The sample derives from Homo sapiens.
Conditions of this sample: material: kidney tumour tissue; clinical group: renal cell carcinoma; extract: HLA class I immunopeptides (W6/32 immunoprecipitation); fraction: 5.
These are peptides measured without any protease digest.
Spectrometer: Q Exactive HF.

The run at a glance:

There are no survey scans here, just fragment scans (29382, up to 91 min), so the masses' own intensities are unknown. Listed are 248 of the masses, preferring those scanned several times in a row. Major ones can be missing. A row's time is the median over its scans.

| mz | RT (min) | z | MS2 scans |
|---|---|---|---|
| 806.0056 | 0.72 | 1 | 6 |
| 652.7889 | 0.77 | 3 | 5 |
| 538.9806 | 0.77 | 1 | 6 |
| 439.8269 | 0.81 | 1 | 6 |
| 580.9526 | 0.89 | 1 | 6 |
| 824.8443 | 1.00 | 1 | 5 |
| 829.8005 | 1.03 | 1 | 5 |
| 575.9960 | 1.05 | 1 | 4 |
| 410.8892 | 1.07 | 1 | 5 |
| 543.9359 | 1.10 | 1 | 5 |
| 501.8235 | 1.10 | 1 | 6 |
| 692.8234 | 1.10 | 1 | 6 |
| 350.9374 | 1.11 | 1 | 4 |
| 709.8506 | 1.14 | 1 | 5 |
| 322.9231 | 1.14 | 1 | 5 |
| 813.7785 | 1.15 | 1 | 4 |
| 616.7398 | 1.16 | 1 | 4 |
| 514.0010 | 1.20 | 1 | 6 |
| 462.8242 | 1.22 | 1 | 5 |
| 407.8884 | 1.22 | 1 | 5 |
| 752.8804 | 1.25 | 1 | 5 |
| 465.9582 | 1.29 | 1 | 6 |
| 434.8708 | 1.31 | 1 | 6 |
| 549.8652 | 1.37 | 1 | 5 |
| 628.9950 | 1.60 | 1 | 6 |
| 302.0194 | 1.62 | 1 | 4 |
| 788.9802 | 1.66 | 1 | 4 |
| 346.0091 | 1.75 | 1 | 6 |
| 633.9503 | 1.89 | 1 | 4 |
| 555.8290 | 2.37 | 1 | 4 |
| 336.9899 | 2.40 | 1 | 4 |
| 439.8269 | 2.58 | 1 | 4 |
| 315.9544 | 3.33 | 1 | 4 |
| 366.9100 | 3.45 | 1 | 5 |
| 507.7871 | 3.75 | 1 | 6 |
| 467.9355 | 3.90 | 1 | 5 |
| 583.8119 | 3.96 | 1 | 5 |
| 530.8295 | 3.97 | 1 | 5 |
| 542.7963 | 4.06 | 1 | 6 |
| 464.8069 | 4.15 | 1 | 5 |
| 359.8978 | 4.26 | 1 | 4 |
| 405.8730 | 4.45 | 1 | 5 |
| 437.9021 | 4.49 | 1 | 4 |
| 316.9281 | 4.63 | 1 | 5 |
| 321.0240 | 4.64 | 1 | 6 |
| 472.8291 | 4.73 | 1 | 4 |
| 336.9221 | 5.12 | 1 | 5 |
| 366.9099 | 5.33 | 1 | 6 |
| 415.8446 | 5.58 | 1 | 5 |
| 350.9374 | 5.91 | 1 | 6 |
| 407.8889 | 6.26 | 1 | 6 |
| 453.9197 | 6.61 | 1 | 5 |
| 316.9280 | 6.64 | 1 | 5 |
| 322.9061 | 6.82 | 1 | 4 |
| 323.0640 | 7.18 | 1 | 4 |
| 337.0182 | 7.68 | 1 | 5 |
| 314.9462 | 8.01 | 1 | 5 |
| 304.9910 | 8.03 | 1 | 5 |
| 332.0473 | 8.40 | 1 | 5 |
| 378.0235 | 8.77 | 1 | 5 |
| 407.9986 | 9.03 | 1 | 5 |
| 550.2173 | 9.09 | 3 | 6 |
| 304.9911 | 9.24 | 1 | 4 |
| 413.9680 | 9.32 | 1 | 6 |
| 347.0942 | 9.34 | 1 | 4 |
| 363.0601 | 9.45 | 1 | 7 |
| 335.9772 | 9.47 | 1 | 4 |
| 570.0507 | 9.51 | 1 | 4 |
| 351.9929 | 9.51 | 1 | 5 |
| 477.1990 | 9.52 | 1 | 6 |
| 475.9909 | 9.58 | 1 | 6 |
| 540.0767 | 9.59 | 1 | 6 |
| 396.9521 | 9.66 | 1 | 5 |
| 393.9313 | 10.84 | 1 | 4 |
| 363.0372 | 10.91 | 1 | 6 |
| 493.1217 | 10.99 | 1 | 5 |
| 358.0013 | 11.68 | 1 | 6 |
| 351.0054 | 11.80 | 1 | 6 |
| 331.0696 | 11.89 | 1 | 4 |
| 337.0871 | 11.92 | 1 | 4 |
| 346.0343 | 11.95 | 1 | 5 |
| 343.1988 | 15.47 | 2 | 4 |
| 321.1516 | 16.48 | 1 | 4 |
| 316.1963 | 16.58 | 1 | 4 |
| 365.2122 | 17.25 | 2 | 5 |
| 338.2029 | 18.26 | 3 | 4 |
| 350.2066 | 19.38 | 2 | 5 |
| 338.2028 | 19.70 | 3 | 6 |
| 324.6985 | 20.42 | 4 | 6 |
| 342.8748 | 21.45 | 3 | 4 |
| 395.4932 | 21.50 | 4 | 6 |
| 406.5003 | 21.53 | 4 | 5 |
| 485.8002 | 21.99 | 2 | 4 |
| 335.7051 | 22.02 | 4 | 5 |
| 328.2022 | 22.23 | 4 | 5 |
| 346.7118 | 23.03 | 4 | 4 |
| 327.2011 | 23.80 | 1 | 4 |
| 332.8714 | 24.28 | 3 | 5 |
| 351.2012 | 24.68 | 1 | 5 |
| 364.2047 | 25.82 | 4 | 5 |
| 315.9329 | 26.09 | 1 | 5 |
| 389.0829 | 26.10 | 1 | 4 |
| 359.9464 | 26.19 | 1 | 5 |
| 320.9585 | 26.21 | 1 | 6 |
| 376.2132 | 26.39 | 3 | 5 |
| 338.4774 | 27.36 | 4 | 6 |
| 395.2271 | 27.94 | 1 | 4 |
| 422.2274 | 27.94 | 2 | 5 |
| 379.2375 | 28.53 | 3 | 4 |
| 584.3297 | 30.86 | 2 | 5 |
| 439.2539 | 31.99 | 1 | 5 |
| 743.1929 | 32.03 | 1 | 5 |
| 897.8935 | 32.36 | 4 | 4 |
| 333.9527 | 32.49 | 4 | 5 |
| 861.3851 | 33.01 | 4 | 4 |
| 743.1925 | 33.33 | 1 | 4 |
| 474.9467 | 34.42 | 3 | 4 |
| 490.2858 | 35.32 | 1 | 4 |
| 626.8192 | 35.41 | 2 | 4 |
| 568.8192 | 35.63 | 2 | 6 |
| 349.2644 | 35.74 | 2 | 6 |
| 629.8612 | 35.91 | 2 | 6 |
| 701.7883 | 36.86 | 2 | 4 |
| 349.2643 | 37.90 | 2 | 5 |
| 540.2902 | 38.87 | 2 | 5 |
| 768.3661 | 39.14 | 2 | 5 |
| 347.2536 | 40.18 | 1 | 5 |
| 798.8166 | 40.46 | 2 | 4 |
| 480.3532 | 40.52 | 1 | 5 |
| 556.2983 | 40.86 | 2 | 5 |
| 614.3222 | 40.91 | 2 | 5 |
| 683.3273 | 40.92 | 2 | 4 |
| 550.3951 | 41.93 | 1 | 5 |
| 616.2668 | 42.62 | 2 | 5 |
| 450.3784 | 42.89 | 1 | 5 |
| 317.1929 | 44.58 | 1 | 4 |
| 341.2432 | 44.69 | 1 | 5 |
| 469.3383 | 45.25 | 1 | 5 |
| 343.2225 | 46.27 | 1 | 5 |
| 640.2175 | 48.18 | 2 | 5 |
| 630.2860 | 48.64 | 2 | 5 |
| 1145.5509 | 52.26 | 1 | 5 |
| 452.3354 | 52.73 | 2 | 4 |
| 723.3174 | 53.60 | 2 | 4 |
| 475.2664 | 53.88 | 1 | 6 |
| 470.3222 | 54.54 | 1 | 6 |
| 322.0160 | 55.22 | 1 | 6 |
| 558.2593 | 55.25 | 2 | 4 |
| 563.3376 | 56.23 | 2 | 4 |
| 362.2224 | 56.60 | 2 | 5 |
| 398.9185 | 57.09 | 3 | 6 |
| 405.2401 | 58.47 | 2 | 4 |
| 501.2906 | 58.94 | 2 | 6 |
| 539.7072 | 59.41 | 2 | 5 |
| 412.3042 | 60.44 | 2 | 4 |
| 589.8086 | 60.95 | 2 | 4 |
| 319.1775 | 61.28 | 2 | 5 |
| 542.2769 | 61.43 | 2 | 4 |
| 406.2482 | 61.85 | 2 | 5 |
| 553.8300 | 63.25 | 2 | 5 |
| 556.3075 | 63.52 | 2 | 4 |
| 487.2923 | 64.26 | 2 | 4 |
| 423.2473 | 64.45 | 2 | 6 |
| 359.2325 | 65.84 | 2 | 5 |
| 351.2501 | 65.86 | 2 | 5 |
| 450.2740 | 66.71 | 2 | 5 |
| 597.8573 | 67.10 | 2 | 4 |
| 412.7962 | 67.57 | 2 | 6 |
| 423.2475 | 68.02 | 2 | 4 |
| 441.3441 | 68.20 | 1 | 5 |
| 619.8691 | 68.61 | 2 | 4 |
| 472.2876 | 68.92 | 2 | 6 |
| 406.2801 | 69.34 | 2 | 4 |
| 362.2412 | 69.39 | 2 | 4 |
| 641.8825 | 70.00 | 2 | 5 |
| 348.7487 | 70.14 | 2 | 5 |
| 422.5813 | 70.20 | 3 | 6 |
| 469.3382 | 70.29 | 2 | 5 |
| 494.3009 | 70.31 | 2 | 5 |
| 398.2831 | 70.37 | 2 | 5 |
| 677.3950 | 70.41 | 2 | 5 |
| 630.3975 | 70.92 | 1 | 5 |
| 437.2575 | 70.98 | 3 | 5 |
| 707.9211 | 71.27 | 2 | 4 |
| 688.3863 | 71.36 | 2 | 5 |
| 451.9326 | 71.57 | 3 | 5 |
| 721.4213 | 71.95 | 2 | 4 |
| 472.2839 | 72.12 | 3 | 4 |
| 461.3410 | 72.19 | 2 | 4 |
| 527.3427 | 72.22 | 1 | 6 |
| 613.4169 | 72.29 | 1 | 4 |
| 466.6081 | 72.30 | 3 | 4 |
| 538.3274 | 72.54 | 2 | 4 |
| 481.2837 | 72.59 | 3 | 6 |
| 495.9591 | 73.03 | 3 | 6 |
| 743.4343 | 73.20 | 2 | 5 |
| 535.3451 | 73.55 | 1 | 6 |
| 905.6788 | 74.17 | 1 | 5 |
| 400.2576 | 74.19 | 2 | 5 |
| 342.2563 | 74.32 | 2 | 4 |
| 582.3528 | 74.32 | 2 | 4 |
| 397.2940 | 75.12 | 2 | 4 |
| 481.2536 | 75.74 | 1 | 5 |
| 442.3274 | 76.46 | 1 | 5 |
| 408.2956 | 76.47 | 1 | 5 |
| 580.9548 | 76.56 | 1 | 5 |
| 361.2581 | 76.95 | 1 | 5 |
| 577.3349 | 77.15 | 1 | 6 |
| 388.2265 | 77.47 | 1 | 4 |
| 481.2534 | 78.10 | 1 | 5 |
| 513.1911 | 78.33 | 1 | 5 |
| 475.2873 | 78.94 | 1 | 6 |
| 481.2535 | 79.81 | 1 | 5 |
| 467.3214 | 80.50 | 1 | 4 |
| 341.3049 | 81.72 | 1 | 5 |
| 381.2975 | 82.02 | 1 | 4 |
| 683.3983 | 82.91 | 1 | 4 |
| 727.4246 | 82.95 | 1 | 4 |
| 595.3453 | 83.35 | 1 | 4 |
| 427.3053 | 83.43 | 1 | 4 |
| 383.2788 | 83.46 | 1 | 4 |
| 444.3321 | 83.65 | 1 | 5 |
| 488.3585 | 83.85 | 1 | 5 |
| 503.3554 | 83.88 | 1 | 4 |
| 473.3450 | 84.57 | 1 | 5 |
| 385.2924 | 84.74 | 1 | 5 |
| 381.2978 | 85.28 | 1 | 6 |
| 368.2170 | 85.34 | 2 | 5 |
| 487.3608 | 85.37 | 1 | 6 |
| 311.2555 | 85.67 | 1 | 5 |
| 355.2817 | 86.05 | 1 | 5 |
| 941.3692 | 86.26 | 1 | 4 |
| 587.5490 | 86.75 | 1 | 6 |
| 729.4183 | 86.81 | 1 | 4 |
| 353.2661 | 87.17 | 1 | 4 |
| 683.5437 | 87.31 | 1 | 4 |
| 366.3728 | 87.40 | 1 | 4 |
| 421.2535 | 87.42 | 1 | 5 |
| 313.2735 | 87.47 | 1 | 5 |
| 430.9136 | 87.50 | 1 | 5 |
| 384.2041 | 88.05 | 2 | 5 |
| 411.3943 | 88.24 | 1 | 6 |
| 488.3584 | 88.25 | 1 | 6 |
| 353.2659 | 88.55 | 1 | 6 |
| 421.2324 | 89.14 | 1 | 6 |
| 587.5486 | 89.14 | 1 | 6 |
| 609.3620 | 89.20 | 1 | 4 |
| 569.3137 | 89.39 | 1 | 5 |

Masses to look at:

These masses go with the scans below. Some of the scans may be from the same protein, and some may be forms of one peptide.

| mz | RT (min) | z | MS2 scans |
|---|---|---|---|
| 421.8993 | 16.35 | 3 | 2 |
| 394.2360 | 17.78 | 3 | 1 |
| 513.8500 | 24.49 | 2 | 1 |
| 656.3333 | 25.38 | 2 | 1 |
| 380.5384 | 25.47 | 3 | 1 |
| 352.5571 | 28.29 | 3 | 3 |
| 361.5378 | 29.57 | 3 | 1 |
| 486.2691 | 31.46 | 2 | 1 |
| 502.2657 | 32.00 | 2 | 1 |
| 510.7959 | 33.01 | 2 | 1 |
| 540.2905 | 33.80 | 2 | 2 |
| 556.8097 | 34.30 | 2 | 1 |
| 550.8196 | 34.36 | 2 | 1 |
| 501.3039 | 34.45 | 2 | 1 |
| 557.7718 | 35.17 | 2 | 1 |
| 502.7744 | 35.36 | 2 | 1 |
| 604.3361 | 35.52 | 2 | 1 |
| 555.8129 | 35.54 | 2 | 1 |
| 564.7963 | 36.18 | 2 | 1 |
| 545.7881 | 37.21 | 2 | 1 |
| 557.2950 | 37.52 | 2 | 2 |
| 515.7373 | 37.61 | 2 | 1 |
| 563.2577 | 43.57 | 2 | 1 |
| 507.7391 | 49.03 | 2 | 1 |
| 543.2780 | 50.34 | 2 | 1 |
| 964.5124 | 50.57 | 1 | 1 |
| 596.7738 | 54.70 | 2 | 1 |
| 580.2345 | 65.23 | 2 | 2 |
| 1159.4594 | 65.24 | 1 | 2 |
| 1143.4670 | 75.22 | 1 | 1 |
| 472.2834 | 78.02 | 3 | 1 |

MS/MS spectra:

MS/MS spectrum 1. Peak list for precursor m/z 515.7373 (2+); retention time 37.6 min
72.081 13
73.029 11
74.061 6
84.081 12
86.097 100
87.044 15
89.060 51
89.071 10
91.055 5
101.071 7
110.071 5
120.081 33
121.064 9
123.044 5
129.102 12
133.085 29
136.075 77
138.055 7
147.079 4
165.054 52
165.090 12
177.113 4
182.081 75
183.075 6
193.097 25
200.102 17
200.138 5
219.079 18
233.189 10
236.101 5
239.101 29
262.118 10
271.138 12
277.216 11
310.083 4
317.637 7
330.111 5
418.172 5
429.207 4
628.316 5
Top candidate: AQAM(ox)FNLGY (prob. 99%)
Marked peaks:
72.081 13 unknown
73.029 11 unknown
74.061 6 unknown
84.081 12 unknown
86.097 100 immonium L/I
87.044 15 unknown
89.060 51 unknown
89.071 10 unknown
91.055 5 unknown
101.071 7 immonium Q
110.071 5 unknown
120.081 33 immonium F
121.064 9 unknown
123.044 5 unknown
129.102 12 unknown
133.085 29 unknown
136.075 77 immonium Y
138.055 7 unknown
147.079 4 unknown
165.054 52 unknown
165.090 12 unknown
177.113 4 unknown
182.081 75 y1
183.075 6 b2-NH3
193.097 25 unknown
200.102 17 b2
200.138 5 unknown
219.079 18 int(AM(ox))
233.189 10 unknown
236.101 5 unknown
239.101 29 y2
262.118 10 int(FN)
271.138 12 b3
277.216 11 unknown
310.083 4 unknown
317.637 7 unknown
330.111 5 unknown
418.172 5 b4
429.207 4 unknown
628.316 5 unknown

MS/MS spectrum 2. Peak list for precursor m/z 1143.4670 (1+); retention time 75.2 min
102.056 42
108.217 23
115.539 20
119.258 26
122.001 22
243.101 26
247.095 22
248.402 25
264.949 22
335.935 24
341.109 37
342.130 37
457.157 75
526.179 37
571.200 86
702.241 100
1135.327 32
Top candidate: (pyro)-QTEDNMLFY (prob. 98%)
Marked peaks:
102.056 42 immonium E
108.217 23 unknown
115.539 20 unknown
119.258 26 unknown
122.001 22 unknown
243.101 26 unknown
247.095 22 unknown
248.402 25 unknown
264.949 22 unknown
335.935 24 unknown
341.109 37 unknown
342.130 37 b3
457.157 75 b4
526.179 37 unknown
571.200 86 b5
702.241 100 b6
1135.327 32 unknown

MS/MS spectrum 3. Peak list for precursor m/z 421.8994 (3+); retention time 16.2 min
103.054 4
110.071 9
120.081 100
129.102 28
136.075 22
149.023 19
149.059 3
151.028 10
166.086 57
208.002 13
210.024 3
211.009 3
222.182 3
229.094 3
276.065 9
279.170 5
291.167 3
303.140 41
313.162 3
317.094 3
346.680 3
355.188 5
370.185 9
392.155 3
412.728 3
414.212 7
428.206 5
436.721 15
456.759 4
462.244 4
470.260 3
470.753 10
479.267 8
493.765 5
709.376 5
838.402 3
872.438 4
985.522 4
Top candidate: KSKHGGNYLLF (prob. 90%)
Marked peaks:
103.054 4 unknown
110.071 9 immonium H
120.081 100 immonium F
129.102 28 unknown
136.075 22 immonium Y
149.023 19 unknown
149.059 3 unknown
151.028 10 unknown
166.086 57 y1
208.002 13 unknown
210.024 3 unknown
211.009 3 unknown
222.182 3 unknown
229.094 3 int(GGN)
276.065 9 unknown
279.170 5 y2
291.167 3 unknown
303.140 41 unknown
313.162 3 unknown
317.094 3 unknown
346.680 3 b7-NH3++
355.188 5 b7++
370.185 9 unknown
392.155 3 int(GGNY)
412.728 3 unknown
414.212 7 unknown
428.206 5 b8-NH3++
436.721 15 b8++
456.759 4 unknown
462.244 4 unknown
470.260 3 unknown
470.753 10 unknown
479.267 8 unknown
493.765 5 unknown
709.376 5 b7
838.402 3 unknown
872.438 4 b8
985.522 4 b9

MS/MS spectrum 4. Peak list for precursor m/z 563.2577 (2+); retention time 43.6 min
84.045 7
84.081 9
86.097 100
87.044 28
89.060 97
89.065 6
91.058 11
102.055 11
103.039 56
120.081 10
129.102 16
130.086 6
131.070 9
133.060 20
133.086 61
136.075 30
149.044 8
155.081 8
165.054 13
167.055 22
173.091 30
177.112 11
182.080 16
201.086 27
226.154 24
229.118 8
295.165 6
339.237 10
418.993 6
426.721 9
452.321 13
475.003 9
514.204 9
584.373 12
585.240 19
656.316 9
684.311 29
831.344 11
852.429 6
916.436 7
Top candidate: (pyro)-QMDRAVM(ox)LY (prob. 99%)
Marked peaks:
84.045 7 a1
84.081 9 unknown
86.097 100 immonium L/I
87.044 28 unknown
89.060 97 unknown
89.065 6 unknown
91.058 11 unknown
102.055 11 unknown
103.039 56 unknown
120.081 10 unknown
129.102 16 unknown
130.086 6 unknown
131.070 9 unknown
133.060 20 unknown
133.086 61 unknown
136.075 30 immonium Y
149.044 8 unknown
155.081 8 unknown
165.054 13 unknown
167.055 22 unknown
173.091 30 unknown
177.112 11 unknown
182.080 16 y1
201.086 27 unknown
226.154 24 unknown
229.118 8 unknown
295.165 6 y2
339.237 10 unknown
418.993 6 unknown
426.721 9 unknown
452.321 13 unknown
475.003 9 unknown
514.204 9 b4
584.373 12 unknown
585.240 19 b5
656.316 9 a6
684.311 29 b6
831.344 11 b7
852.429 6 unknown
916.436 7 unknown

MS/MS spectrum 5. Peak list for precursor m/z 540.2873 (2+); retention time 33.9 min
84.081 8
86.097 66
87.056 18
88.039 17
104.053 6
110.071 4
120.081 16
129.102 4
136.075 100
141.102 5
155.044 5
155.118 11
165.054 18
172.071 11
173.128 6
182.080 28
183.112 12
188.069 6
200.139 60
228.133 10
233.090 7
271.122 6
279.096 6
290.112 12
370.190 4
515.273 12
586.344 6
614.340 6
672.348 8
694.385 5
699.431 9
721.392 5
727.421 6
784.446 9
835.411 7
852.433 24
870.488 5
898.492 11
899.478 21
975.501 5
Top candidate: NLMRVLGNY (prob. 99%)
Marked peaks:
84.081 8 unknown
86.097 66 immonium L/I
87.056 18 a1
88.039 17 unknown
104.053 6 immonium M
110.071 4 unknown
120.081 16 unknown
129.102 4 unknown
136.075 100 immonium Y
141.102 5 unknown
155.044 5 unknown
155.118 11 unknown
165.054 18 unknown
172.071 11 int(GN)
173.128 6 unknown
182.080 28 y1
183.112 12 unknown
188.069 6 unknown
200.139 60 a2
228.133 10 b2
233.090 7 unknown
271.122 6 unknown
279.096 6 y2-NH3
290.112 12 unknown
370.190 4 unknown
515.273 12 b4
586.344 6 a5
614.340 6 b5
672.348 8 unknown
694.385 5 unknown
699.431 9 a6
721.392 5 y6
727.421 6 b6
784.446 9 b7
835.411 7 y7-NH3
852.433 24 y7
870.488 5 a8
898.492 11 b8
899.478 21 unknown
975.501 5 unknown

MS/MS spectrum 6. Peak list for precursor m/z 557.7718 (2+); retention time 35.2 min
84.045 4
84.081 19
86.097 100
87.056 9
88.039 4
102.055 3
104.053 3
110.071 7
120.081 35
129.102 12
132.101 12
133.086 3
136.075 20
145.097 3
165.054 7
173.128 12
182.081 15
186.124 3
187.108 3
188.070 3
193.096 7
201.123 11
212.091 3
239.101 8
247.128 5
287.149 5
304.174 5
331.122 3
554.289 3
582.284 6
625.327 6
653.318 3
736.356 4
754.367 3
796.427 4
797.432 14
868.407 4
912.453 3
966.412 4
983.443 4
Top candidate: FRFMATNDL (prob. 99%)
Marked peaks:
84.045 4 unknown
84.081 19 unknown
86.097 100 immonium L/I
87.056 9 immonium N
88.039 4 immonium D
102.055 3 unknown
104.053 3 immonium M
110.071 7 unknown
120.081 35 immonium F
129.102 12 unknown
132.101 12 y1
133.086 3 unknown
136.075 20 unknown
145.097 3 unknown
165.054 7 unknown
173.128 12 unknown
182.081 15 unknown
186.124 3 unknown
187.108 3 unknown
188.070 3 unknown
193.096 7 unknown
201.123 11 unknown
212.091 3 unknown
239.101 8 unknown
247.128 5 y2
287.149 5 b2-NH3
304.174 5 b2
331.122 3 int(TND)
554.289 3 a4
582.284 6 b4
625.327 6 a5
653.318 3 b5
736.356 4 b6-H2O
754.367 3 b6
796.427 4 unknown
797.432 14 unknown
868.407 4 b7
912.453 3 unknown
966.412 4 b8-NH3
983.443 4 b8

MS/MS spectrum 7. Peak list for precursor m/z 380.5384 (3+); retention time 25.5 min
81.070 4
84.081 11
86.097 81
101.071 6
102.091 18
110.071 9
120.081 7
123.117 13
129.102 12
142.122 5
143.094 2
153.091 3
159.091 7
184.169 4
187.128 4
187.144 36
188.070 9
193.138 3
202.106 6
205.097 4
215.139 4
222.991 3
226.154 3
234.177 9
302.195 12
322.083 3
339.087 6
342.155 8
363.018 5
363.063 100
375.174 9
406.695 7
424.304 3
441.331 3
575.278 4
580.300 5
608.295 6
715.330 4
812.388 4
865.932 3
Top candidate: ITIPKNMHW (prob. 99%)
Marked peaks:
81.070 4 unknown
84.081 11 immonium K-NH3
86.097 81 immonium L/I
101.071 6 unknown
102.091 18 unknown
110.071 9 immonium H
120.081 7 unknown
123.117 13 unknown
129.102 12 unknown
142.122 5 unknown
143.094 2 unknown
153.091 3 unknown
159.091 7 immonium W
184.169 4 unknown
187.128 4 unknown
187.144 36 a2
188.070 9 unknown
193.138 3 unknown
202.106 6 unknown
205.097 4 y1
215.139 4 b2
222.991 3 unknown
226.154 3 unknown
234.177 9 unknown
302.195 12 unknown
322.083 3 unknown
339.087 6 unknown
342.155 8 y2
363.018 5 unknown
363.063 100 unknown
375.174 9 unknown
406.695 7 y6++
424.304 3 unknown
441.331 3 unknown
575.278 4 unknown
580.300 5 unknown
608.295 6 int(PKNMH)
715.330 4 y5
812.388 4 y6
865.932 3 unknown

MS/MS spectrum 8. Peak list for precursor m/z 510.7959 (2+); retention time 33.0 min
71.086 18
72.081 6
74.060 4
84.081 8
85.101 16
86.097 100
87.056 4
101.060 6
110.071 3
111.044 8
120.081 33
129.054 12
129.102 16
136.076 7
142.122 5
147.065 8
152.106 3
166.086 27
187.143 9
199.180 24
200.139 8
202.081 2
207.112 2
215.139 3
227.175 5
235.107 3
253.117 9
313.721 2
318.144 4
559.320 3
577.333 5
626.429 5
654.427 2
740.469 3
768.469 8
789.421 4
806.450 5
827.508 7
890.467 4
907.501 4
Top candidate: LTLRGINSF (prob. 99%)
Marked peaks:
71.086 18 unknown
72.081 6 unknown
74.060 4 immonium T
84.081 8 unknown
85.101 16 unknown
86.097 100 immonium L/I
87.056 4 immonium N
101.060 6 unknown
110.071 3 unknown
111.044 8 unknown
120.081 33 immonium F
129.054 12 unknown
129.102 16 unknown
136.076 7 unknown
142.122 5 unknown
147.065 8 unknown
152.106 3 unknown
166.086 27 y1
187.143 9 a2
199.180 24 unknown
200.139 8 unknown
202.081 2 int(NS)
207.112 2 unknown
215.139 3 b2
227.175 5 unknown
235.107 3 y2-H2O
253.117 9 y2
313.721 2 unknown
318.144 4 unknown
559.320 3 unknown
577.333 5 unknown
626.429 5 a6
654.427 2 b6
740.469 3 unknown
768.469 8 b7
789.421 4 y7-NH3
806.450 5 y7
827.508 7 unknown
890.467 4 y8-NH3
907.501 4 y8

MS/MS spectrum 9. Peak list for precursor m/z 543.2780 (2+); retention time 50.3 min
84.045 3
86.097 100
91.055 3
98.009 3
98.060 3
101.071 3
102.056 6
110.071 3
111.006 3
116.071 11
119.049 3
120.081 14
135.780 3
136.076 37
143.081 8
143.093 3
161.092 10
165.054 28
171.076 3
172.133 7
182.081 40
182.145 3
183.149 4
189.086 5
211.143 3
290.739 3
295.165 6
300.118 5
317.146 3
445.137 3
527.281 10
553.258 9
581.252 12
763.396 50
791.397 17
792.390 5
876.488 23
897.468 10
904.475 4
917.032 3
Top candidate: TSDPYVKIY (prob. 50%)
Marked peaks:
84.045 3 unknown
86.097 100 immonium L/I
91.055 3 unknown
98.009 3 unknown
98.060 3 unknown
101.071 3 unknown
102.056 6 unknown
110.071 3 unknown
111.006 3 unknown
116.071 11 unknown
119.049 3 unknown
120.081 14 unknown
135.780 3 unknown
136.076 37 immonium Y
143.081 8 unknown
143.093 3 unknown
161.092 10 a2
165.054 28 unknown
171.076 3 b2-H2O
172.133 7 unknown
182.081 40 y1
182.145 3 unknown
183.149 4 unknown
189.086 5 b2
211.143 3 unknown
290.739 3 unknown
295.165 6 y2
300.118 5 int(SDP)
317.146 3 unknown
445.137 3 unknown
527.281 10 unknown
553.258 9 unknown
581.252 12 unknown
763.396 50 a7
791.397 17 b7
792.390 5 unknown
876.488 23 unknown
897.468 10 y7
904.475 4 b8
917.032 3 unknown

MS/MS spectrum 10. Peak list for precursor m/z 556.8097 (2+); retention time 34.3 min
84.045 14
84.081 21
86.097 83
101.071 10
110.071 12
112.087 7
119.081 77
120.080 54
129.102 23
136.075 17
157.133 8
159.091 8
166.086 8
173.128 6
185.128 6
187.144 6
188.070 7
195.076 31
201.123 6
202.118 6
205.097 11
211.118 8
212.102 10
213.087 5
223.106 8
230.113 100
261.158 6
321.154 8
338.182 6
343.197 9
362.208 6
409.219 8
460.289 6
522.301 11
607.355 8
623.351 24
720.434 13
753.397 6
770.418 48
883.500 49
Top candidate: TQLFTIARY (prob. 99%)
Marked peaks:
84.045 14 immonium Q-NH3
84.081 21 unknown
86.097 83 immonium L/I
101.071 10 immonium Q
110.071 12 unknown
112.087 7 immonium R-NH3
119.081 77 unknown
120.080 54 immonium F
129.102 23 unknown
136.075 17 immonium Y
157.133 8 int(IA-CO)
159.091 8 unknown
166.086 8 unknown
173.128 6 unknown
185.128 6 int(IA)
187.144 6 unknown
188.070 7 unknown
195.076 31 unknown
201.123 6 unknown
202.118 6 a2
205.097 11 unknown
211.118 8 unknown
212.102 10 b2-H2O
213.087 5 b2-NH3
223.106 8 unknown
230.113 100 b2
261.158 6 int(LF)
321.154 8 y2-NH3
338.182 6 y2
343.197 9 b3
362.208 6 int(LFT)
409.219 8 y3
460.289 6 unknown
522.301 11 y4
607.355 8 unknown
623.351 24 y5
720.434 13 unknown
753.397 6 y6-NH3
770.418 48 y6
883.500 49 y7

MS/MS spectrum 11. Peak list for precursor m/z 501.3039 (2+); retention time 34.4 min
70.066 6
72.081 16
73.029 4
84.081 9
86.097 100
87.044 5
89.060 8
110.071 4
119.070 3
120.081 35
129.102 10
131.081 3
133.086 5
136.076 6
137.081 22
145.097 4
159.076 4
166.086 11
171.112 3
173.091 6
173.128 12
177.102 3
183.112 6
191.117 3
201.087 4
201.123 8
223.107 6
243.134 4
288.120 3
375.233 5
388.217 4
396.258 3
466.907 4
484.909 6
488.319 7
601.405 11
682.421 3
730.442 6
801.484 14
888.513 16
Top candidate: ISAELIRSL (prob. 99%)
Marked peaks:
70.066 6 unknown
72.081 16 unknown
73.029 4 unknown
84.081 9 unknown
86.097 100 immonium L/I
87.044 5 unknown
89.060 8 unknown
110.071 4 unknown
119.070 3 unknown
120.081 35 unknown
129.102 10 unknown
131.081 3 int(SA-CO)
133.086 5 unknown
136.076 6 unknown
137.081 22 unknown
145.097 4 unknown
159.076 4 int(SA)
166.086 11 unknown
171.112 3 unknown
173.091 6 int(AE-CO)
173.128 12 a2
177.102 3 unknown
183.112 6 b2-H2O
191.117 3 unknown
201.087 4 int(AE)
201.123 8 b2
223.107 6 unknown
243.134 4 int(EL)
288.120 3 int(SAE)
375.233 5 y3
388.217 4 unknown
396.258 3 unknown
466.907 4 unknown
484.909 6 unknown
488.319 7 y4
601.405 11 y5
682.421 3 unknown
730.442 6 y6
801.484 14 y7
888.513 16 y8

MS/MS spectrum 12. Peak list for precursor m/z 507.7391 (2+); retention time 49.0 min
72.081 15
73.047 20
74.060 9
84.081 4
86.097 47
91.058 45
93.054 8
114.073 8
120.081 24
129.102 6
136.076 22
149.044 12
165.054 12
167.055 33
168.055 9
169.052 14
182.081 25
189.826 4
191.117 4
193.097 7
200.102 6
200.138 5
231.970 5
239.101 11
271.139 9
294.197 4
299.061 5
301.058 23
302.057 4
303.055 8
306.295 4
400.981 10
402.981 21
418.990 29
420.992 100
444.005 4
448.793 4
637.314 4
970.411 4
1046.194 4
Compared with scan 1, the neutral mass is about 16.00 Da lighter. Shared peaks include scan 1's b2, b3, y1 and y2.
Top candidate: AQAMFNLGY (prob. 95%)
Marked peaks:
72.081 15 unknown
73.047 20 unknown
74.060 9 unknown
84.081 4 unknown
86.097 47 immonium L/I
91.058 45 unknown
93.054 8 unknown
114.073 8 unknown
120.081 24 immonium F
129.102 6 unknown
136.076 22 immonium Y
149.044 12 unknown
165.054 12 unknown
167.055 33 unknown
168.055 9 unknown
169.052 14 unknown
182.081 25 y1
189.826 4 unknown
191.117 4 unknown
193.097 7 unknown
200.102 6 b2
200.138 5 unknown
231.970 5 unknown
239.101 11 y2
271.139 9 b3
294.197 4 unknown
299.061 5 unknown
301.058 23 unknown
302.057 4 unknown
303.055 8 unknown
306.295 4 unknown
400.981 10 unknown
402.981 21 unknown
418.990 29 unknown
420.992 100 unknown
444.005 4 unknown
448.793 4 unknown
637.314 4 unknown
970.411 4 unknown
1046.194 4 unknown

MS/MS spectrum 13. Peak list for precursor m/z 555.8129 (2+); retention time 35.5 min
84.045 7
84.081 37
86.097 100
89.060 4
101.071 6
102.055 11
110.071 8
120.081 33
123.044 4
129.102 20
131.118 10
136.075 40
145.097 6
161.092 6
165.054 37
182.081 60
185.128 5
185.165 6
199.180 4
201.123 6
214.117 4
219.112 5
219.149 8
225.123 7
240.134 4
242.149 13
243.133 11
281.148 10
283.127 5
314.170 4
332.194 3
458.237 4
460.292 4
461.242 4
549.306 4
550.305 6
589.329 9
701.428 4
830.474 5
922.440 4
Top candidate: LQKFALEVY (prob. 98%)
Marked peaks:
84.045 7 immonium E-H2O
84.081 37 immonium K-NH3
86.097 100 immonium L/I
89.060 4 unknown
101.071 6 immonium Q
102.055 11 immonium E
110.071 8 unknown
120.081 33 immonium F
123.044 4 unknown
129.102 20 unknown
131.118 10 unknown
136.075 40 immonium Y
145.097 6 unknown
161.092 6 unknown
165.054 37 unknown
182.081 60 y1
185.128 5 int(AL)
185.165 6 unknown
199.180 4 unknown
201.123 6 unknown
214.117 4 unknown
219.112 5 int(FA)
219.149 8 unknown
225.123 7 b2-NH3
240.134 4 unknown
242.149 13 b2
243.133 11 int(LE)
281.148 10 y2
283.127 5 unknown
314.170 4 int(ALE)
332.194 3 int(FAL)
458.237 4 unknown
460.292 4 int(KFAL)
461.242 4 unknown
549.306 4 unknown
550.305 6 unknown
589.329 9 unknown
701.428 4 b6
830.474 5 b7
922.440 4 unknown

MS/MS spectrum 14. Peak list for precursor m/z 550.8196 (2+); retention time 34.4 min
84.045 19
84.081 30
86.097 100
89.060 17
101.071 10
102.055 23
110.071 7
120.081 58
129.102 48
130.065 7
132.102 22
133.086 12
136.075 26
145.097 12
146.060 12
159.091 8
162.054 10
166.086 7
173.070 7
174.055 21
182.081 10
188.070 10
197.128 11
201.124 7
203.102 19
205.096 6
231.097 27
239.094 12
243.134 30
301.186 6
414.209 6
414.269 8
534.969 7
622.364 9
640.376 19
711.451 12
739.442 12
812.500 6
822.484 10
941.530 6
Top candidate: EQRLLVTEL (prob. 98%)
Marked peaks:
84.045 19 immonium E-H2O
84.081 30 unknown
86.097 100 immonium L/I
89.060 17 unknown
101.071 10 immonium Q
102.055 23 a1
110.071 7 unknown
120.081 58 unknown
129.102 48 unknown
130.065 7 unknown
132.102 22 y1
133.086 12 unknown
136.075 26 unknown
145.097 12 unknown
146.060 12 unknown
159.091 8 unknown
162.054 10 unknown
166.086 7 unknown
173.070 7 unknown
174.055 21 unknown
182.081 10 unknown
188.070 10 unknown
197.128 11 unknown
201.124 7 unknown
203.102 19 unknown
205.096 6 unknown
231.097 27 unknown
239.094 12 unknown
243.134 30 y2-H2O
301.186 6 unknown
414.209 6 b3
414.269 8 unknown
534.969 7 unknown
622.364 9 b5-H2O
640.376 19 b5
711.451 12 a6
739.442 12 b6
812.500 6 unknown
822.484 10 b7-H2O
941.530 6 unknown

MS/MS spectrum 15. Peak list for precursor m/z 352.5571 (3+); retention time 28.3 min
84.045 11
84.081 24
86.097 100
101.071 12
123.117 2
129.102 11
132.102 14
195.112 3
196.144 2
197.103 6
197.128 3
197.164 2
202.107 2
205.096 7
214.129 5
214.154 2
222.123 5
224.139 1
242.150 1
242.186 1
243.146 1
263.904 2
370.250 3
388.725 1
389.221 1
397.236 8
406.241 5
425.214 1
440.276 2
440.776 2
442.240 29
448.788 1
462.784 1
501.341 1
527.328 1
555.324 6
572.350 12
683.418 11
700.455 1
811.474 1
Top candidate: GRIDIKQLI (prob. 99%)
Marked peaks:
84.045 11 immonium Q-NH3
84.081 24 immonium K-NH3
86.097 100 immonium L/I
101.071 12 immonium Q
123.117 2 unknown
129.102 11 unknown
132.102 14 y1
195.112 3 unknown
196.144 2 unknown
197.103 6 b2-NH3
197.128 3 unknown
197.164 2 unknown
202.107 2 unknown
205.096 7 unknown
214.129 5 b2
214.154 2 int(QL-CO)
222.123 5 unknown
224.139 1 unknown
242.150 1 int(QL)
242.186 1 int(IK)
243.146 1 unknown
263.904 2 unknown
370.250 3 unknown
388.725 1 unknown
389.221 1 unknown
397.236 8 b7-H2O++
406.241 5 b7++
425.214 1 b4-NH3
440.276 2 unknown
440.776 2 unknown
442.240 29 b4
448.788 1 unknown
462.784 1 b8++
501.341 1 y4
527.328 1 a5
555.324 6 b5
572.350 12 unknown
683.418 11 b6
700.455 1 unknown
811.474 1 b7

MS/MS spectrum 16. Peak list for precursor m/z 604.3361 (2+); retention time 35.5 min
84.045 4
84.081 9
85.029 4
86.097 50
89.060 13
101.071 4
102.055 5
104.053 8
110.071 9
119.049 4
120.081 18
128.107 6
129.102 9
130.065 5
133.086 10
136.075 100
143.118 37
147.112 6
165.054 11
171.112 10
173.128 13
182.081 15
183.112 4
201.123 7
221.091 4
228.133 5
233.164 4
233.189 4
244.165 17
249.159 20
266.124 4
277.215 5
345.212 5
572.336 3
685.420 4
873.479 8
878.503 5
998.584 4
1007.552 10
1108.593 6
Top candidate: VTENLRLSLY (prob. 90%)
Marked peaks:
84.045 4 immonium E-H2O
84.081 9 unknown
85.029 4 unknown
86.097 50 immonium L/I
89.060 13 unknown
101.071 4 unknown
102.055 5 immonium E
104.053 8 unknown
110.071 9 unknown
119.049 4 unknown
120.081 18 unknown
128.107 6 unknown
129.102 9 unknown
130.065 5 unknown
133.086 10 unknown
136.075 100 immonium Y
143.118 37 unknown
147.112 6 unknown
165.054 11 unknown
171.112 10 unknown
173.128 13 a2
182.081 15 y1
183.112 4 b2-H2O
201.123 7 b2
221.091 4 unknown
228.133 5 int(NL)
233.164 4 unknown
233.189 4 unknown
244.165 17 unknown
249.159 20 unknown
266.124 4 unknown
277.215 5 unknown
345.212 5 unknown
572.336 3 unknown
685.420 4 unknown
873.479 8 unknown
878.503 5 y7
998.584 4 unknown
1007.552 10 y8
1108.593 6 y9

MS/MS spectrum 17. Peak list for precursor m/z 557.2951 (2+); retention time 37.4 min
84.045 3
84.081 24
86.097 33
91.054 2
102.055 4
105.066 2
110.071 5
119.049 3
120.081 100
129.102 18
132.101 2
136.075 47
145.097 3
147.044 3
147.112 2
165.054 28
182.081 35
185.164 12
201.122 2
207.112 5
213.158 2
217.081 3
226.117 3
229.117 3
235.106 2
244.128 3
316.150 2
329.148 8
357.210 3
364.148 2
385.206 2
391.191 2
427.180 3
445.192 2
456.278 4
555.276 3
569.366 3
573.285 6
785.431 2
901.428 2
Top candidate: VLKDLSEFY (prob. 99%)
Marked peaks:
84.045 3 immonium E-H2O
84.081 24 immonium K-NH3
86.097 33 immonium L/I
91.054 2 unknown
102.055 4 immonium E
105.066 2 unknown
110.071 5 unknown
119.049 3 unknown
120.081 100 immonium F
129.102 18 unknown
132.101 2 unknown
136.075 47 immonium Y
145.097 3 unknown
147.044 3 unknown
147.112 2 unknown
165.054 28 unknown
182.081 35 y1
185.164 12 a2
201.122 2 int(LS)
207.112 5 unknown
213.158 2 b2
217.081 3 int(SE)
226.117 3 unknown
229.117 3 int(DL)
235.106 2 unknown
244.128 3 int(KD)
316.150 2 int(DLS)
329.148 8 y2
357.210 3 int(LKD)
364.148 2 int(SEF)
385.206 2 unknown
391.191 2 unknown
427.180 3 unknown
445.192 2 int(DLSE)
456.278 4 b4
555.276 3 unknown
569.366 3 b5
573.285 6 unknown
785.431 2 b7
901.428 2 y7

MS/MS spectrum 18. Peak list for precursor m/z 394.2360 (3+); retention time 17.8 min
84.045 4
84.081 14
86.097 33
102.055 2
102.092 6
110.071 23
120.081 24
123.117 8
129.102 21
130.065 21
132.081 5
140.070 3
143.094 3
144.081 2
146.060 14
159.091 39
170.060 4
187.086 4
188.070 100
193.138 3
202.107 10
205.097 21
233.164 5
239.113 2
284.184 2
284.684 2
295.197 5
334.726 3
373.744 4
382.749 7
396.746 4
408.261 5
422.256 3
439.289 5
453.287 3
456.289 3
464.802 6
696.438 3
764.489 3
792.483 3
Top candidate: HTKRVGIIAW (prob. 90%)
Marked peaks:
84.045 4 unknown
84.081 14 immonium K-NH3
86.097 33 immonium L/I
102.055 2 unknown
102.092 6 unknown
110.071 23 immonium H
120.081 24 unknown
123.117 8 unknown
129.102 21 unknown
130.065 21 unknown
132.081 5 unknown
140.070 3 unknown
143.094 3 unknown
144.081 2 unknown
146.060 14 unknown
159.091 39 immonium W
170.060 4 unknown
187.086 4 y1-H2O
188.070 100 unknown
193.138 3 unknown
202.107 10 unknown
205.097 21 y1
233.164 5 unknown
239.113 2 b2
284.184 2 unknown
284.684 2 unknown
295.197 5 unknown
334.726 3 unknown
373.744 4 unknown
382.749 7 unknown
396.746 4 b7++
408.261 5 unknown
422.256 3 unknown
439.289 5 unknown
453.287 3 b8++
456.289 3 unknown
464.802 6 unknown
696.438 3 unknown
764.489 3 a7
792.483 3 b7

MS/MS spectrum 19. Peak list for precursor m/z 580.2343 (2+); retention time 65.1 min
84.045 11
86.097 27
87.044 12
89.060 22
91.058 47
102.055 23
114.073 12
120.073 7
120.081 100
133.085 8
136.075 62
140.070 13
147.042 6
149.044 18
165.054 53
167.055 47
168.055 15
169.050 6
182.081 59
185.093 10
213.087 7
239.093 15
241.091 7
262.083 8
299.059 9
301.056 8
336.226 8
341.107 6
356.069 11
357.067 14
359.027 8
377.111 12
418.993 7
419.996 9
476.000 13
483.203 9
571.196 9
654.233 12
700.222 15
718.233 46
Top candidate: (pyro)-QTEDNM(ox)LFY (prob. 99%)
Marked peaks:
84.045 11 a1
86.097 27 immonium L/I
87.044 12 unknown
89.060 22 unknown
91.058 47 unknown
102.055 23 immonium E
114.073 12 unknown
120.073 7 unknown
120.081 100 immonium F
133.085 8 unknown
136.075 62 immonium Y
140.070 13 unknown
147.042 6 unknown
149.044 18 unknown
165.054 53 unknown
167.055 47 unknown
168.055 15 unknown
169.050 6 unknown
182.081 59 y1
185.093 10 a2
213.087 7 b2
239.093 15 unknown
241.091 7 unknown
262.083 8 unknown
299.059 9 unknown
301.056 8 unknown
336.226 8 unknown
341.107 6 unknown
356.069 11 unknown
357.067 14 unknown
359.027 8 unknown
377.111 12 int(DNM(ox))
418.993 7 unknown
419.996 9 unknown
476.000 13 unknown
483.203 9 unknown
571.196 9 b5
654.233 12 b6-CH4SO
700.222 15 b6-H2O
718.233 46 b6

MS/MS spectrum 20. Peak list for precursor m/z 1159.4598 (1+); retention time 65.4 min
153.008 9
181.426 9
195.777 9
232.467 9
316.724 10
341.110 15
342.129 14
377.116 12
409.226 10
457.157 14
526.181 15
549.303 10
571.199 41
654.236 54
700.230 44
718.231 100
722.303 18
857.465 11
Compared with scan 2, this peptide measures about 15.99 Da heavier. Recurring here: scan 2's b3, b4 and b5. Moved by the same mass: that scan's b6 to 718.231.
Top candidate: (pyro)-QTEDNM(ox)LFY (prob. 99%)
Marked peaks:
153.008 9 unknown
181.426 9 unknown
195.777 9 unknown
232.467 9 unknown
316.724 10 unknown
341.110 15 unknown
342.129 14 b3
377.116 12 unknown
409.226 10 unknown
457.157 14 b4
526.181 15 unknown
549.303 10 unknown
571.199 41 b5
654.236 54 b6-CH4SO
700.230 44 b6-H2O
718.231 100 b6
722.303 18 unknown
857.465 11 unknown

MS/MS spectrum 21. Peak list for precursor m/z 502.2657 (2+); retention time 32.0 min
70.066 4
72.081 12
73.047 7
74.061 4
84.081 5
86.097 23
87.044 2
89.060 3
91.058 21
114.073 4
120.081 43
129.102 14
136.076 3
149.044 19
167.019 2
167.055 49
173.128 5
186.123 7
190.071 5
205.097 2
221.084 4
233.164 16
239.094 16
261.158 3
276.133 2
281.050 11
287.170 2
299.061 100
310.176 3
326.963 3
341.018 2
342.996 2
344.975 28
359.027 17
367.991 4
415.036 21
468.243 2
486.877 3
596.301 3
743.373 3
Top candidate: FLFGATGKY (prob. 95%)
Marked peaks:
70.066 4 unknown
72.081 12 unknown
73.047 7 unknown
74.061 4 immonium T
84.081 5 immonium K-NH3
86.097 23 immonium L/I
87.044 2 unknown
89.060 3 unknown
91.058 21 unknown
114.073 4 unknown
120.081 43 immonium F
129.102 14 unknown
136.076 3 immonium Y
149.044 19 unknown
167.019 2 unknown
167.055 49 unknown
173.128 5 unknown
186.123 7 unknown
190.071 5 unknown
205.097 2 unknown
221.084 4 unknown
233.164 16 a2
239.094 16 unknown
261.158 3 b2
276.133 2 int(FGA)
281.050 11 unknown
287.170 2 int(TGK)
299.061 100 unknown
310.176 3 y2
326.963 3 unknown
341.018 2 unknown
342.996 2 unknown
344.975 28 unknown
359.027 17 unknown
367.991 4 unknown
415.036 21 unknown
468.243 2 y4
486.877 3 unknown
596.301 3 y6
743.373 3 y7

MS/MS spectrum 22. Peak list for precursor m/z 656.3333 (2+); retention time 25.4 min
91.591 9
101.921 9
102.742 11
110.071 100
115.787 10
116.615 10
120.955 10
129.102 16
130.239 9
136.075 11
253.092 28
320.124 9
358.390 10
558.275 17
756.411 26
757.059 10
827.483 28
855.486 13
Top candidate: RTWNVVVHDW (prob. 90%)
Marked peaks:
91.591 9 unknown
101.921 9 unknown
102.742 11 unknown
110.071 100 immonium H
115.787 10 unknown
116.615 10 unknown
120.955 10 unknown
129.102 16 unknown
130.239 9 unknown
136.075 11 unknown
253.092 28 int(HD)
320.124 9 y2
358.390 10 unknown
558.275 17 b4
756.411 26 b6
757.059 10 unknown
827.483 28 a7
855.486 13 b7

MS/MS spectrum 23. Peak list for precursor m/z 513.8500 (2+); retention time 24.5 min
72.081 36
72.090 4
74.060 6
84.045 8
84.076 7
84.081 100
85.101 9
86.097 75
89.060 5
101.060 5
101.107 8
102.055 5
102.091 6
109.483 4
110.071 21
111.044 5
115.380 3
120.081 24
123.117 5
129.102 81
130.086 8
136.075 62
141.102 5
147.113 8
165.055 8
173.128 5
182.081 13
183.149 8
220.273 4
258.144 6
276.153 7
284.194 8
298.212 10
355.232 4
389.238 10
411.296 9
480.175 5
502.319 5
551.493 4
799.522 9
Top candidate: KVALLLLEK (prob. 99%)
Marked peaks:
72.081 36 immonium V
72.090 4 unknown
74.060 6 unknown
84.045 8 immonium E-H2O
84.076 7 unknown
84.081 100 immonium K-NH3
85.101 9 unknown
86.097 75 immonium L/I
89.060 5 unknown
101.060 5 unknown
101.107 8 a1
102.055 5 immonium E
102.091 6 unknown
109.483 4 unknown
110.071 21 unknown
111.044 5 unknown
115.380 3 unknown
120.081 24 unknown
123.117 5 unknown
129.102 81 y1-H2O
130.086 8 y1-NH3
136.075 62 unknown
141.102 5 unknown
147.113 8 y1
165.055 8 unknown
173.128 5 unknown
182.081 13 unknown
183.149 8 unknown
220.273 4 unknown
258.144 6 y2-H2O
276.153 7 y2
284.194 8 int(VAL)
298.212 10 int(ALL)
355.232 4 unknown
389.238 10 y3
411.296 9 int(ALLL)
480.175 5 unknown
502.319 5 y4
551.493 4 unknown
799.522 9 y7

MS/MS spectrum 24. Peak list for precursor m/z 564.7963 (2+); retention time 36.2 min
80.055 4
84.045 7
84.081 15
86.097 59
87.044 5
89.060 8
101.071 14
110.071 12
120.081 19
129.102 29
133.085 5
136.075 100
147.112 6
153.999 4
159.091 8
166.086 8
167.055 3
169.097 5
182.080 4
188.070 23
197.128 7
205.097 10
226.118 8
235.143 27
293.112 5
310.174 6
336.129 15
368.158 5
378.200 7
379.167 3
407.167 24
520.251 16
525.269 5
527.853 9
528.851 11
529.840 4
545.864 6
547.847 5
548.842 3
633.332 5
Top candidate: (pyro)-QSHALLKYW (prob. 99%)
Marked peaks:
80.055 4 unknown
84.045 7 a1
84.081 15 immonium K-NH3
86.097 59 immonium L/I
87.044 5 unknown
89.060 8 unknown
101.071 14 immonium Q
110.071 12 immonium H
120.081 19 unknown
129.102 29 unknown
133.085 5 unknown
136.075 100 immonium Y
147.112 6 unknown
153.999 4 unknown
159.091 8 immonium W
166.086 8 unknown
167.055 3 unknown
169.097 5 unknown
182.080 4 unknown
188.070 23 unknown
197.128 7 unknown
205.097 10 y1
226.118 8 unknown
235.143 27 unknown
293.112 5 unknown
310.174 6 unknown
336.129 15 b3
368.158 5 y2
378.200 7 unknown
379.167 3 unknown
407.167 24 b4
520.251 16 b5
525.269 5 unknown
527.853 9 unknown
528.851 11 unknown
529.840 4 unknown
545.864 6 unknown
547.847 5 unknown
548.842 3 unknown
633.332 5 b6

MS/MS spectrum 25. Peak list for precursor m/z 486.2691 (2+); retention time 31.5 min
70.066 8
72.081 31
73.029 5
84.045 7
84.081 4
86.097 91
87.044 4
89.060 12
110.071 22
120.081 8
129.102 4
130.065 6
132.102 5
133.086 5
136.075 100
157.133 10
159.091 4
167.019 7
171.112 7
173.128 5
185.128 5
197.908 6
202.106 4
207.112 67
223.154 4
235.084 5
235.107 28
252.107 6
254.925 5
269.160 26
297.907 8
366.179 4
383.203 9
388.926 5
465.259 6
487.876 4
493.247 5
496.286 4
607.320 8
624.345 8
Top candidate: YALGALNHL (prob. 95%)
Marked peaks:
70.066 8 unknown
72.081 31 unknown
73.029 5 unknown
84.045 7 unknown
84.081 4 unknown
86.097 91 immonium L/I
87.044 4 unknown
89.060 12 unknown
110.071 22 immonium H
120.081 8 unknown
129.102 4 unknown
130.065 6 unknown
132.102 5 y1
133.086 5 unknown
136.075 100 immonium Y
157.133 10 int(AL-CO)
159.091 4 unknown
167.019 7 unknown
171.112 7 int(LG)
173.128 5 unknown
185.128 5 int(AL)
197.908 6 unknown
202.106 4 unknown
207.112 67 a2
223.154 4 unknown
235.084 5 unknown
235.107 28 b2
252.107 6 int(NH)
254.925 5 unknown
269.160 26 y2
297.907 8 unknown
366.179 4 y3-NH3
383.203 9 y3
388.926 5 unknown
465.259 6 unknown
487.876 4 unknown
493.247 5 unknown
496.286 4 y4
607.320 8 y6-NH3
624.345 8 y6

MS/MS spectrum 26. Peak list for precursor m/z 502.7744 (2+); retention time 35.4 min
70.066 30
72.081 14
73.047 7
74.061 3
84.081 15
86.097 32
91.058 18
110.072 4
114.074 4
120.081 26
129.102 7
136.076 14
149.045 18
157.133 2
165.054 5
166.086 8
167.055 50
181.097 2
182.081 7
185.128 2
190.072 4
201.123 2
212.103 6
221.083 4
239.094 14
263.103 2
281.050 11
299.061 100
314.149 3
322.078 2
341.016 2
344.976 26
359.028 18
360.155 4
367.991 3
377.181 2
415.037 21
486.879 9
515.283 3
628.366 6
Top candidate: KSLADLPNF (prob. 85%) / KAVTLDPNF (prob. 5%)
More than one sequence is compatible with the scan.
Marked peaks for the first candidate:
70.066 30 immonium P
72.081 14 unknown
73.047 7 unknown
74.061 3 unknown
84.081 15 immonium K-NH3
86.097 32 immonium L/I
91.058 18 unknown
110.072 4 unknown
114.074 4 unknown
120.081 26 immonium F
129.102 7 unknown
136.076 14 unknown
149.045 18 unknown
157.133 2 unknown
165.054 5 unknown
166.086 8 y1
167.055 50 unknown
181.097 2 unknown
182.081 7 unknown
185.128 2 unknown
190.072 4 unknown
201.123 2 unknown
212.103 6 unknown
221.083 4 unknown
239.094 14 unknown
263.103 2 y2-NH3
281.050 11 unknown
299.061 100 unknown
314.149 3 unknown
322.078 2 unknown
341.016 2 unknown
344.976 26 unknown
359.028 18 unknown
360.155 4 y3-NH3
367.991 3 unknown
377.181 2 y3
415.037 21 unknown
486.879 9 unknown
515.283 3 b5
628.366 6 b6

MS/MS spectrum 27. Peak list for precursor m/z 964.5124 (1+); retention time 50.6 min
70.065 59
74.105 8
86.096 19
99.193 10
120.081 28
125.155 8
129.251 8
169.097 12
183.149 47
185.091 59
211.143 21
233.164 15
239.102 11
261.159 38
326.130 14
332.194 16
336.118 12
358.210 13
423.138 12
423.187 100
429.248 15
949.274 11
Top candidate: FLAPIPSGY (prob. 99%)
Marked peaks:
70.065 59 immonium P
74.105 8 unknown
86.096 19 immonium L/I
99.193 10 unknown
120.081 28 immonium F
125.155 8 unknown
129.251 8 unknown
169.097 12 int(AP)
183.149 47 int(PI-CO)
185.091 59 int(PS)
211.143 21 int(PI)
233.164 15 a2
239.102 11 y2
261.159 38 b2
326.130 14 y3
332.194 16 b3
336.118 12 unknown
358.210 13 unknown
423.138 12 unknown
423.187 100 y4
429.248 15 b4
949.274 11 unknown

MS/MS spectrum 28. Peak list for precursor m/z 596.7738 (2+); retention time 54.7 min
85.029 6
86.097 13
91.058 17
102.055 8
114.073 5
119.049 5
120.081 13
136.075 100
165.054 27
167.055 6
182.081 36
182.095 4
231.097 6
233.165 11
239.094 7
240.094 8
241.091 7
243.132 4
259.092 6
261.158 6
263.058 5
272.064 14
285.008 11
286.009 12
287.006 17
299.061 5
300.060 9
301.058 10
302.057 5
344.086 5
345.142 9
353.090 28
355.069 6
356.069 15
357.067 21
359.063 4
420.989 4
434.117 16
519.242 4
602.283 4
Top candidate: FLEEVTEYY (prob. 98%)
Marked peaks:
85.029 6 unknown
86.097 13 immonium L/I
91.058 17 unknown
102.055 8 immonium E
114.073 5 unknown
119.049 5 unknown
120.081 13 immonium F
136.075 100 immonium Y
165.054 27 unknown
167.055 6 unknown
182.081 36 y1
182.095 4 unknown
231.097 6 unknown
233.165 11 a2
239.094 7 unknown
240.094 8 unknown
241.091 7 unknown
243.132 4 unknown
259.092 6 unknown
261.158 6 b2
263.058 5 unknown
272.064 14 unknown
285.008 11 unknown
286.009 12 unknown
287.006 17 unknown
299.061 5 unknown
300.060 9 unknown
301.058 10 unknown
302.057 5 unknown
344.086 5 unknown
345.142 9 y2
353.090 28 unknown
355.069 6 unknown
356.069 15 unknown
357.067 21 unknown
359.063 4 unknown
420.989 4 unknown
434.117 16 unknown
519.242 4 b4
602.283 4 unknown

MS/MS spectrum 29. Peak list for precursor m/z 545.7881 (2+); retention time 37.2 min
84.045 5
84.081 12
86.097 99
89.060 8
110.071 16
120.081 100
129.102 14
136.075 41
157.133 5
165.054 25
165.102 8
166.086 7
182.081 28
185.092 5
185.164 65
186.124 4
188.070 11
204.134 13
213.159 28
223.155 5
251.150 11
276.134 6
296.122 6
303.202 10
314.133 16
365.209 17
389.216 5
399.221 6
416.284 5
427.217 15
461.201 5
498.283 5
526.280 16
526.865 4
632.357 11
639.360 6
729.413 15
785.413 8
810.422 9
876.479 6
Top candidate: FQLHIGNVY (prob. 99%)
Marked peaks:
84.045 5 immonium Q-NH3
84.081 12 unknown
86.097 99 immonium L/I
89.060 8 unknown
110.071 16 immonium H
120.081 100 immonium F
129.102 14 unknown
136.075 41 immonium Y
157.133 5 unknown
165.054 25 unknown
165.102 8 unknown
166.086 7 unknown
182.081 28 y1
185.092 5 unknown
185.164 65 unknown
186.124 4 unknown
188.070 11 unknown
204.134 13 unknown
213.159 28 unknown
223.155 5 int(LH-CO)
251.150 11 int(LH)
276.134 6 b2
296.122 6 unknown
303.202 10 unknown
314.133 16 unknown
365.209 17 unknown
389.216 5 b3
399.221 6 unknown
416.284 5 unknown
427.217 15 unknown
461.201 5 unknown
498.283 5 a4
526.280 16 b4
526.865 4 unknown
632.357 11 unknown
639.360 6 b5
729.413 15 unknown
785.413 8 unknown
810.422 9 b7
876.479 6 unknown

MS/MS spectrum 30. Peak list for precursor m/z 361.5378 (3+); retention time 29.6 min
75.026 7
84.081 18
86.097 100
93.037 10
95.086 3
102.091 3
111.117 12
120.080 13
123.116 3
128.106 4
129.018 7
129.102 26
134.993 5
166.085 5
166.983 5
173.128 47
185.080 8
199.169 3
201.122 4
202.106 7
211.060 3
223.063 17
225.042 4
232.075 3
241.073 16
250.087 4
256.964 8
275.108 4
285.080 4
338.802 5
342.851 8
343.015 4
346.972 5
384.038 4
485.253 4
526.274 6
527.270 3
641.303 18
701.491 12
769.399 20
Top candidate: ISLKDRFGF (prob. 99%)
Marked peaks:
75.026 7 unknown
84.081 18 immonium K-NH3
86.097 100 immonium L/I
93.037 10 unknown
95.086 3 unknown
102.091 3 unknown
111.117 12 unknown
120.080 13 immonium F
123.116 3 unknown
128.106 4 unknown
129.018 7 unknown
129.102 26 unknown
134.993 5 unknown
166.085 5 y1
166.983 5 unknown
173.128 47 a2
185.080 8 unknown
199.169 3 unknown
201.122 4 b2
202.106 7 unknown
211.060 3 unknown
223.063 17 unknown
225.042 4 unknown
232.075 3 unknown
241.073 16 unknown
250.087 4 unknown
256.964 8 unknown
275.108 4 unknown
285.080 4 unknown
338.802 5 unknown
342.851 8 unknown
343.015 4 unknown
346.972 5 unknown
384.038 4 unknown
485.253 4 y8++
526.274 6 y4
527.270 3 unknown
641.303 18 y5
701.491 12 unknown
769.399 20 y6

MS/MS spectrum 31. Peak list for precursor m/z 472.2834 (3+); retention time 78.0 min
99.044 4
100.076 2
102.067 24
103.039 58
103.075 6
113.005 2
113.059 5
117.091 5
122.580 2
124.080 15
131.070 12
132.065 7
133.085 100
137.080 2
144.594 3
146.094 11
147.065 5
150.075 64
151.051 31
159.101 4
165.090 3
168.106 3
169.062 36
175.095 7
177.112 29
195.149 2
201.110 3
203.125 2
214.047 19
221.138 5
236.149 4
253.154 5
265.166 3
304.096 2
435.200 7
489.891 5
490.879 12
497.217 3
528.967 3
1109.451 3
Top candidate: unknown

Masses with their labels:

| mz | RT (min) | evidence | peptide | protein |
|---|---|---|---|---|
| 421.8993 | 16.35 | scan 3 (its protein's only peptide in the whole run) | KSKHGGNYLLF | TNS1 (rests on one peptide) |
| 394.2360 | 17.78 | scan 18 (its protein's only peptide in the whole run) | HTKRVGIIAW | CORO1B (rests on one peptide) |
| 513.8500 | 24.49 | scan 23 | KVALLLLEK | ANK2 (or a close relative) |
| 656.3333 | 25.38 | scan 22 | RTWNVVVHDW | SOAT1 (or a close relative) |
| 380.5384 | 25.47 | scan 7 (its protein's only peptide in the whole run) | ITIPKNMHW | CLDND1 (rests on one peptide) |
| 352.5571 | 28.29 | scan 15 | GRIDIKQLI | SOAT1 |
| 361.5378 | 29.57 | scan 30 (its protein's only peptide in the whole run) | ISLKDRFGF | MYO7A (rests on one peptide) |
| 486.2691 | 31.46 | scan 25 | YALGALNHL | DHX16 |
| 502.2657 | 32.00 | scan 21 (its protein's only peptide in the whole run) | FLFGATGKY | AOC3 (rests on one peptide) |
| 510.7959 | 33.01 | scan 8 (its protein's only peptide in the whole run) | LTLRGINSF | GPAA1 (rests on one peptide) |
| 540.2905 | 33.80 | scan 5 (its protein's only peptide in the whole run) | NLMRVLGNY | GNL3L (rests on one peptide) |
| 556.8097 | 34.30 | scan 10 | TQLFTIARY | ZSWIM6 |
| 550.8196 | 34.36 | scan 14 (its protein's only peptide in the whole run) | EQRLLVTEL | HAUS4 (rests on one peptide) |
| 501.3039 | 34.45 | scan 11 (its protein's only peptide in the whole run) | ISAELIRSL | COG4 (rests on one peptide) |
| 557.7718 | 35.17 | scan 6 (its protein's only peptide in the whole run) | FRFMATNDL | CAND1 (rests on one peptide) |
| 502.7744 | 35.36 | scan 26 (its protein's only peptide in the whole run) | KSLADLPNF | RCOR1 (or a close relative) (rests on one peptide) |
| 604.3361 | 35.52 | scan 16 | VTENLRLSLY | IFT140 |
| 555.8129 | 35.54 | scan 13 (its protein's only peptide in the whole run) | LQKFALEVY | DNAJC16 (rests on one peptide) |
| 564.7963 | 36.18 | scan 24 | (pyro)-QSHALLKYW | ANK2 |
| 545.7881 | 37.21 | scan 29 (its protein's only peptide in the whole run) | FQLHIGNVY | HAUS6 (rests on one peptide) |
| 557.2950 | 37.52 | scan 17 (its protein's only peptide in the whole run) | VLKDLSEFY | IBTK (rests on one peptide) |
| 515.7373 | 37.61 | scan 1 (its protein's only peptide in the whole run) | AQAM(ox)FNLGY | SEL1L (rests on one peptide) |
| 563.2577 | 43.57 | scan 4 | (pyro)-QMDRAVM(ox)LY | IFT140 |
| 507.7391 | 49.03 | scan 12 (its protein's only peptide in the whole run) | AQAMFNLGY | SEL1L (rests on one peptide) |
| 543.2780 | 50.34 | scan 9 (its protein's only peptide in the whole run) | TSDPYVKIY (uncertain) | SYT9, if the peptide is right (rests on one peptide) |
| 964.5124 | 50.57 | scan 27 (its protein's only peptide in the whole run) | FLAPIPSGY | SLC17A4 (rests on one peptide) |
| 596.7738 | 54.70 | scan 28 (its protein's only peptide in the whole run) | FLEEVTEYY | PPP1R15B (rests on one peptide) |
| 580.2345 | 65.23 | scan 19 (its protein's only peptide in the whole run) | (pyro)-QTEDNM(ox)LFY | RMC1 (rests on one peptide) |
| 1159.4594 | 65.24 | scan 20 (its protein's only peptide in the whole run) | (pyro)-QTEDNM(ox)LFY | RMC1 (rests on one peptide) |
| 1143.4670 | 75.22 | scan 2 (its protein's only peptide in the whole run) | (pyro)-QTEDNMLFY | RMC1 (rests on one peptide) |
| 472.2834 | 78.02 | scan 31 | unlabelled | - |

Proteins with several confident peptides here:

- Scans 4 and 16: 2 peptides of Intraflagellar transport protein 140 homolog (IFT140, Q96RY7). These scans cover residues 248-257 and 1080-1088 of its 1462 residues.
- Scans 15 and 22: 2 peptides of Sterol O-acyltransferase 1 (SOAT1, P35610). These scans cover residues 40-48 and 418-427 of its 550 residues. 1 of the peptides could also come from a close relative.
- Scans 23 and 24: 2 peptides of Ankyrin-2 (ANK2, Q01484). These scans cover residues 610-618 and 3612-3620 of its 3957 residues. 1 of the peptides could also come from a close relative.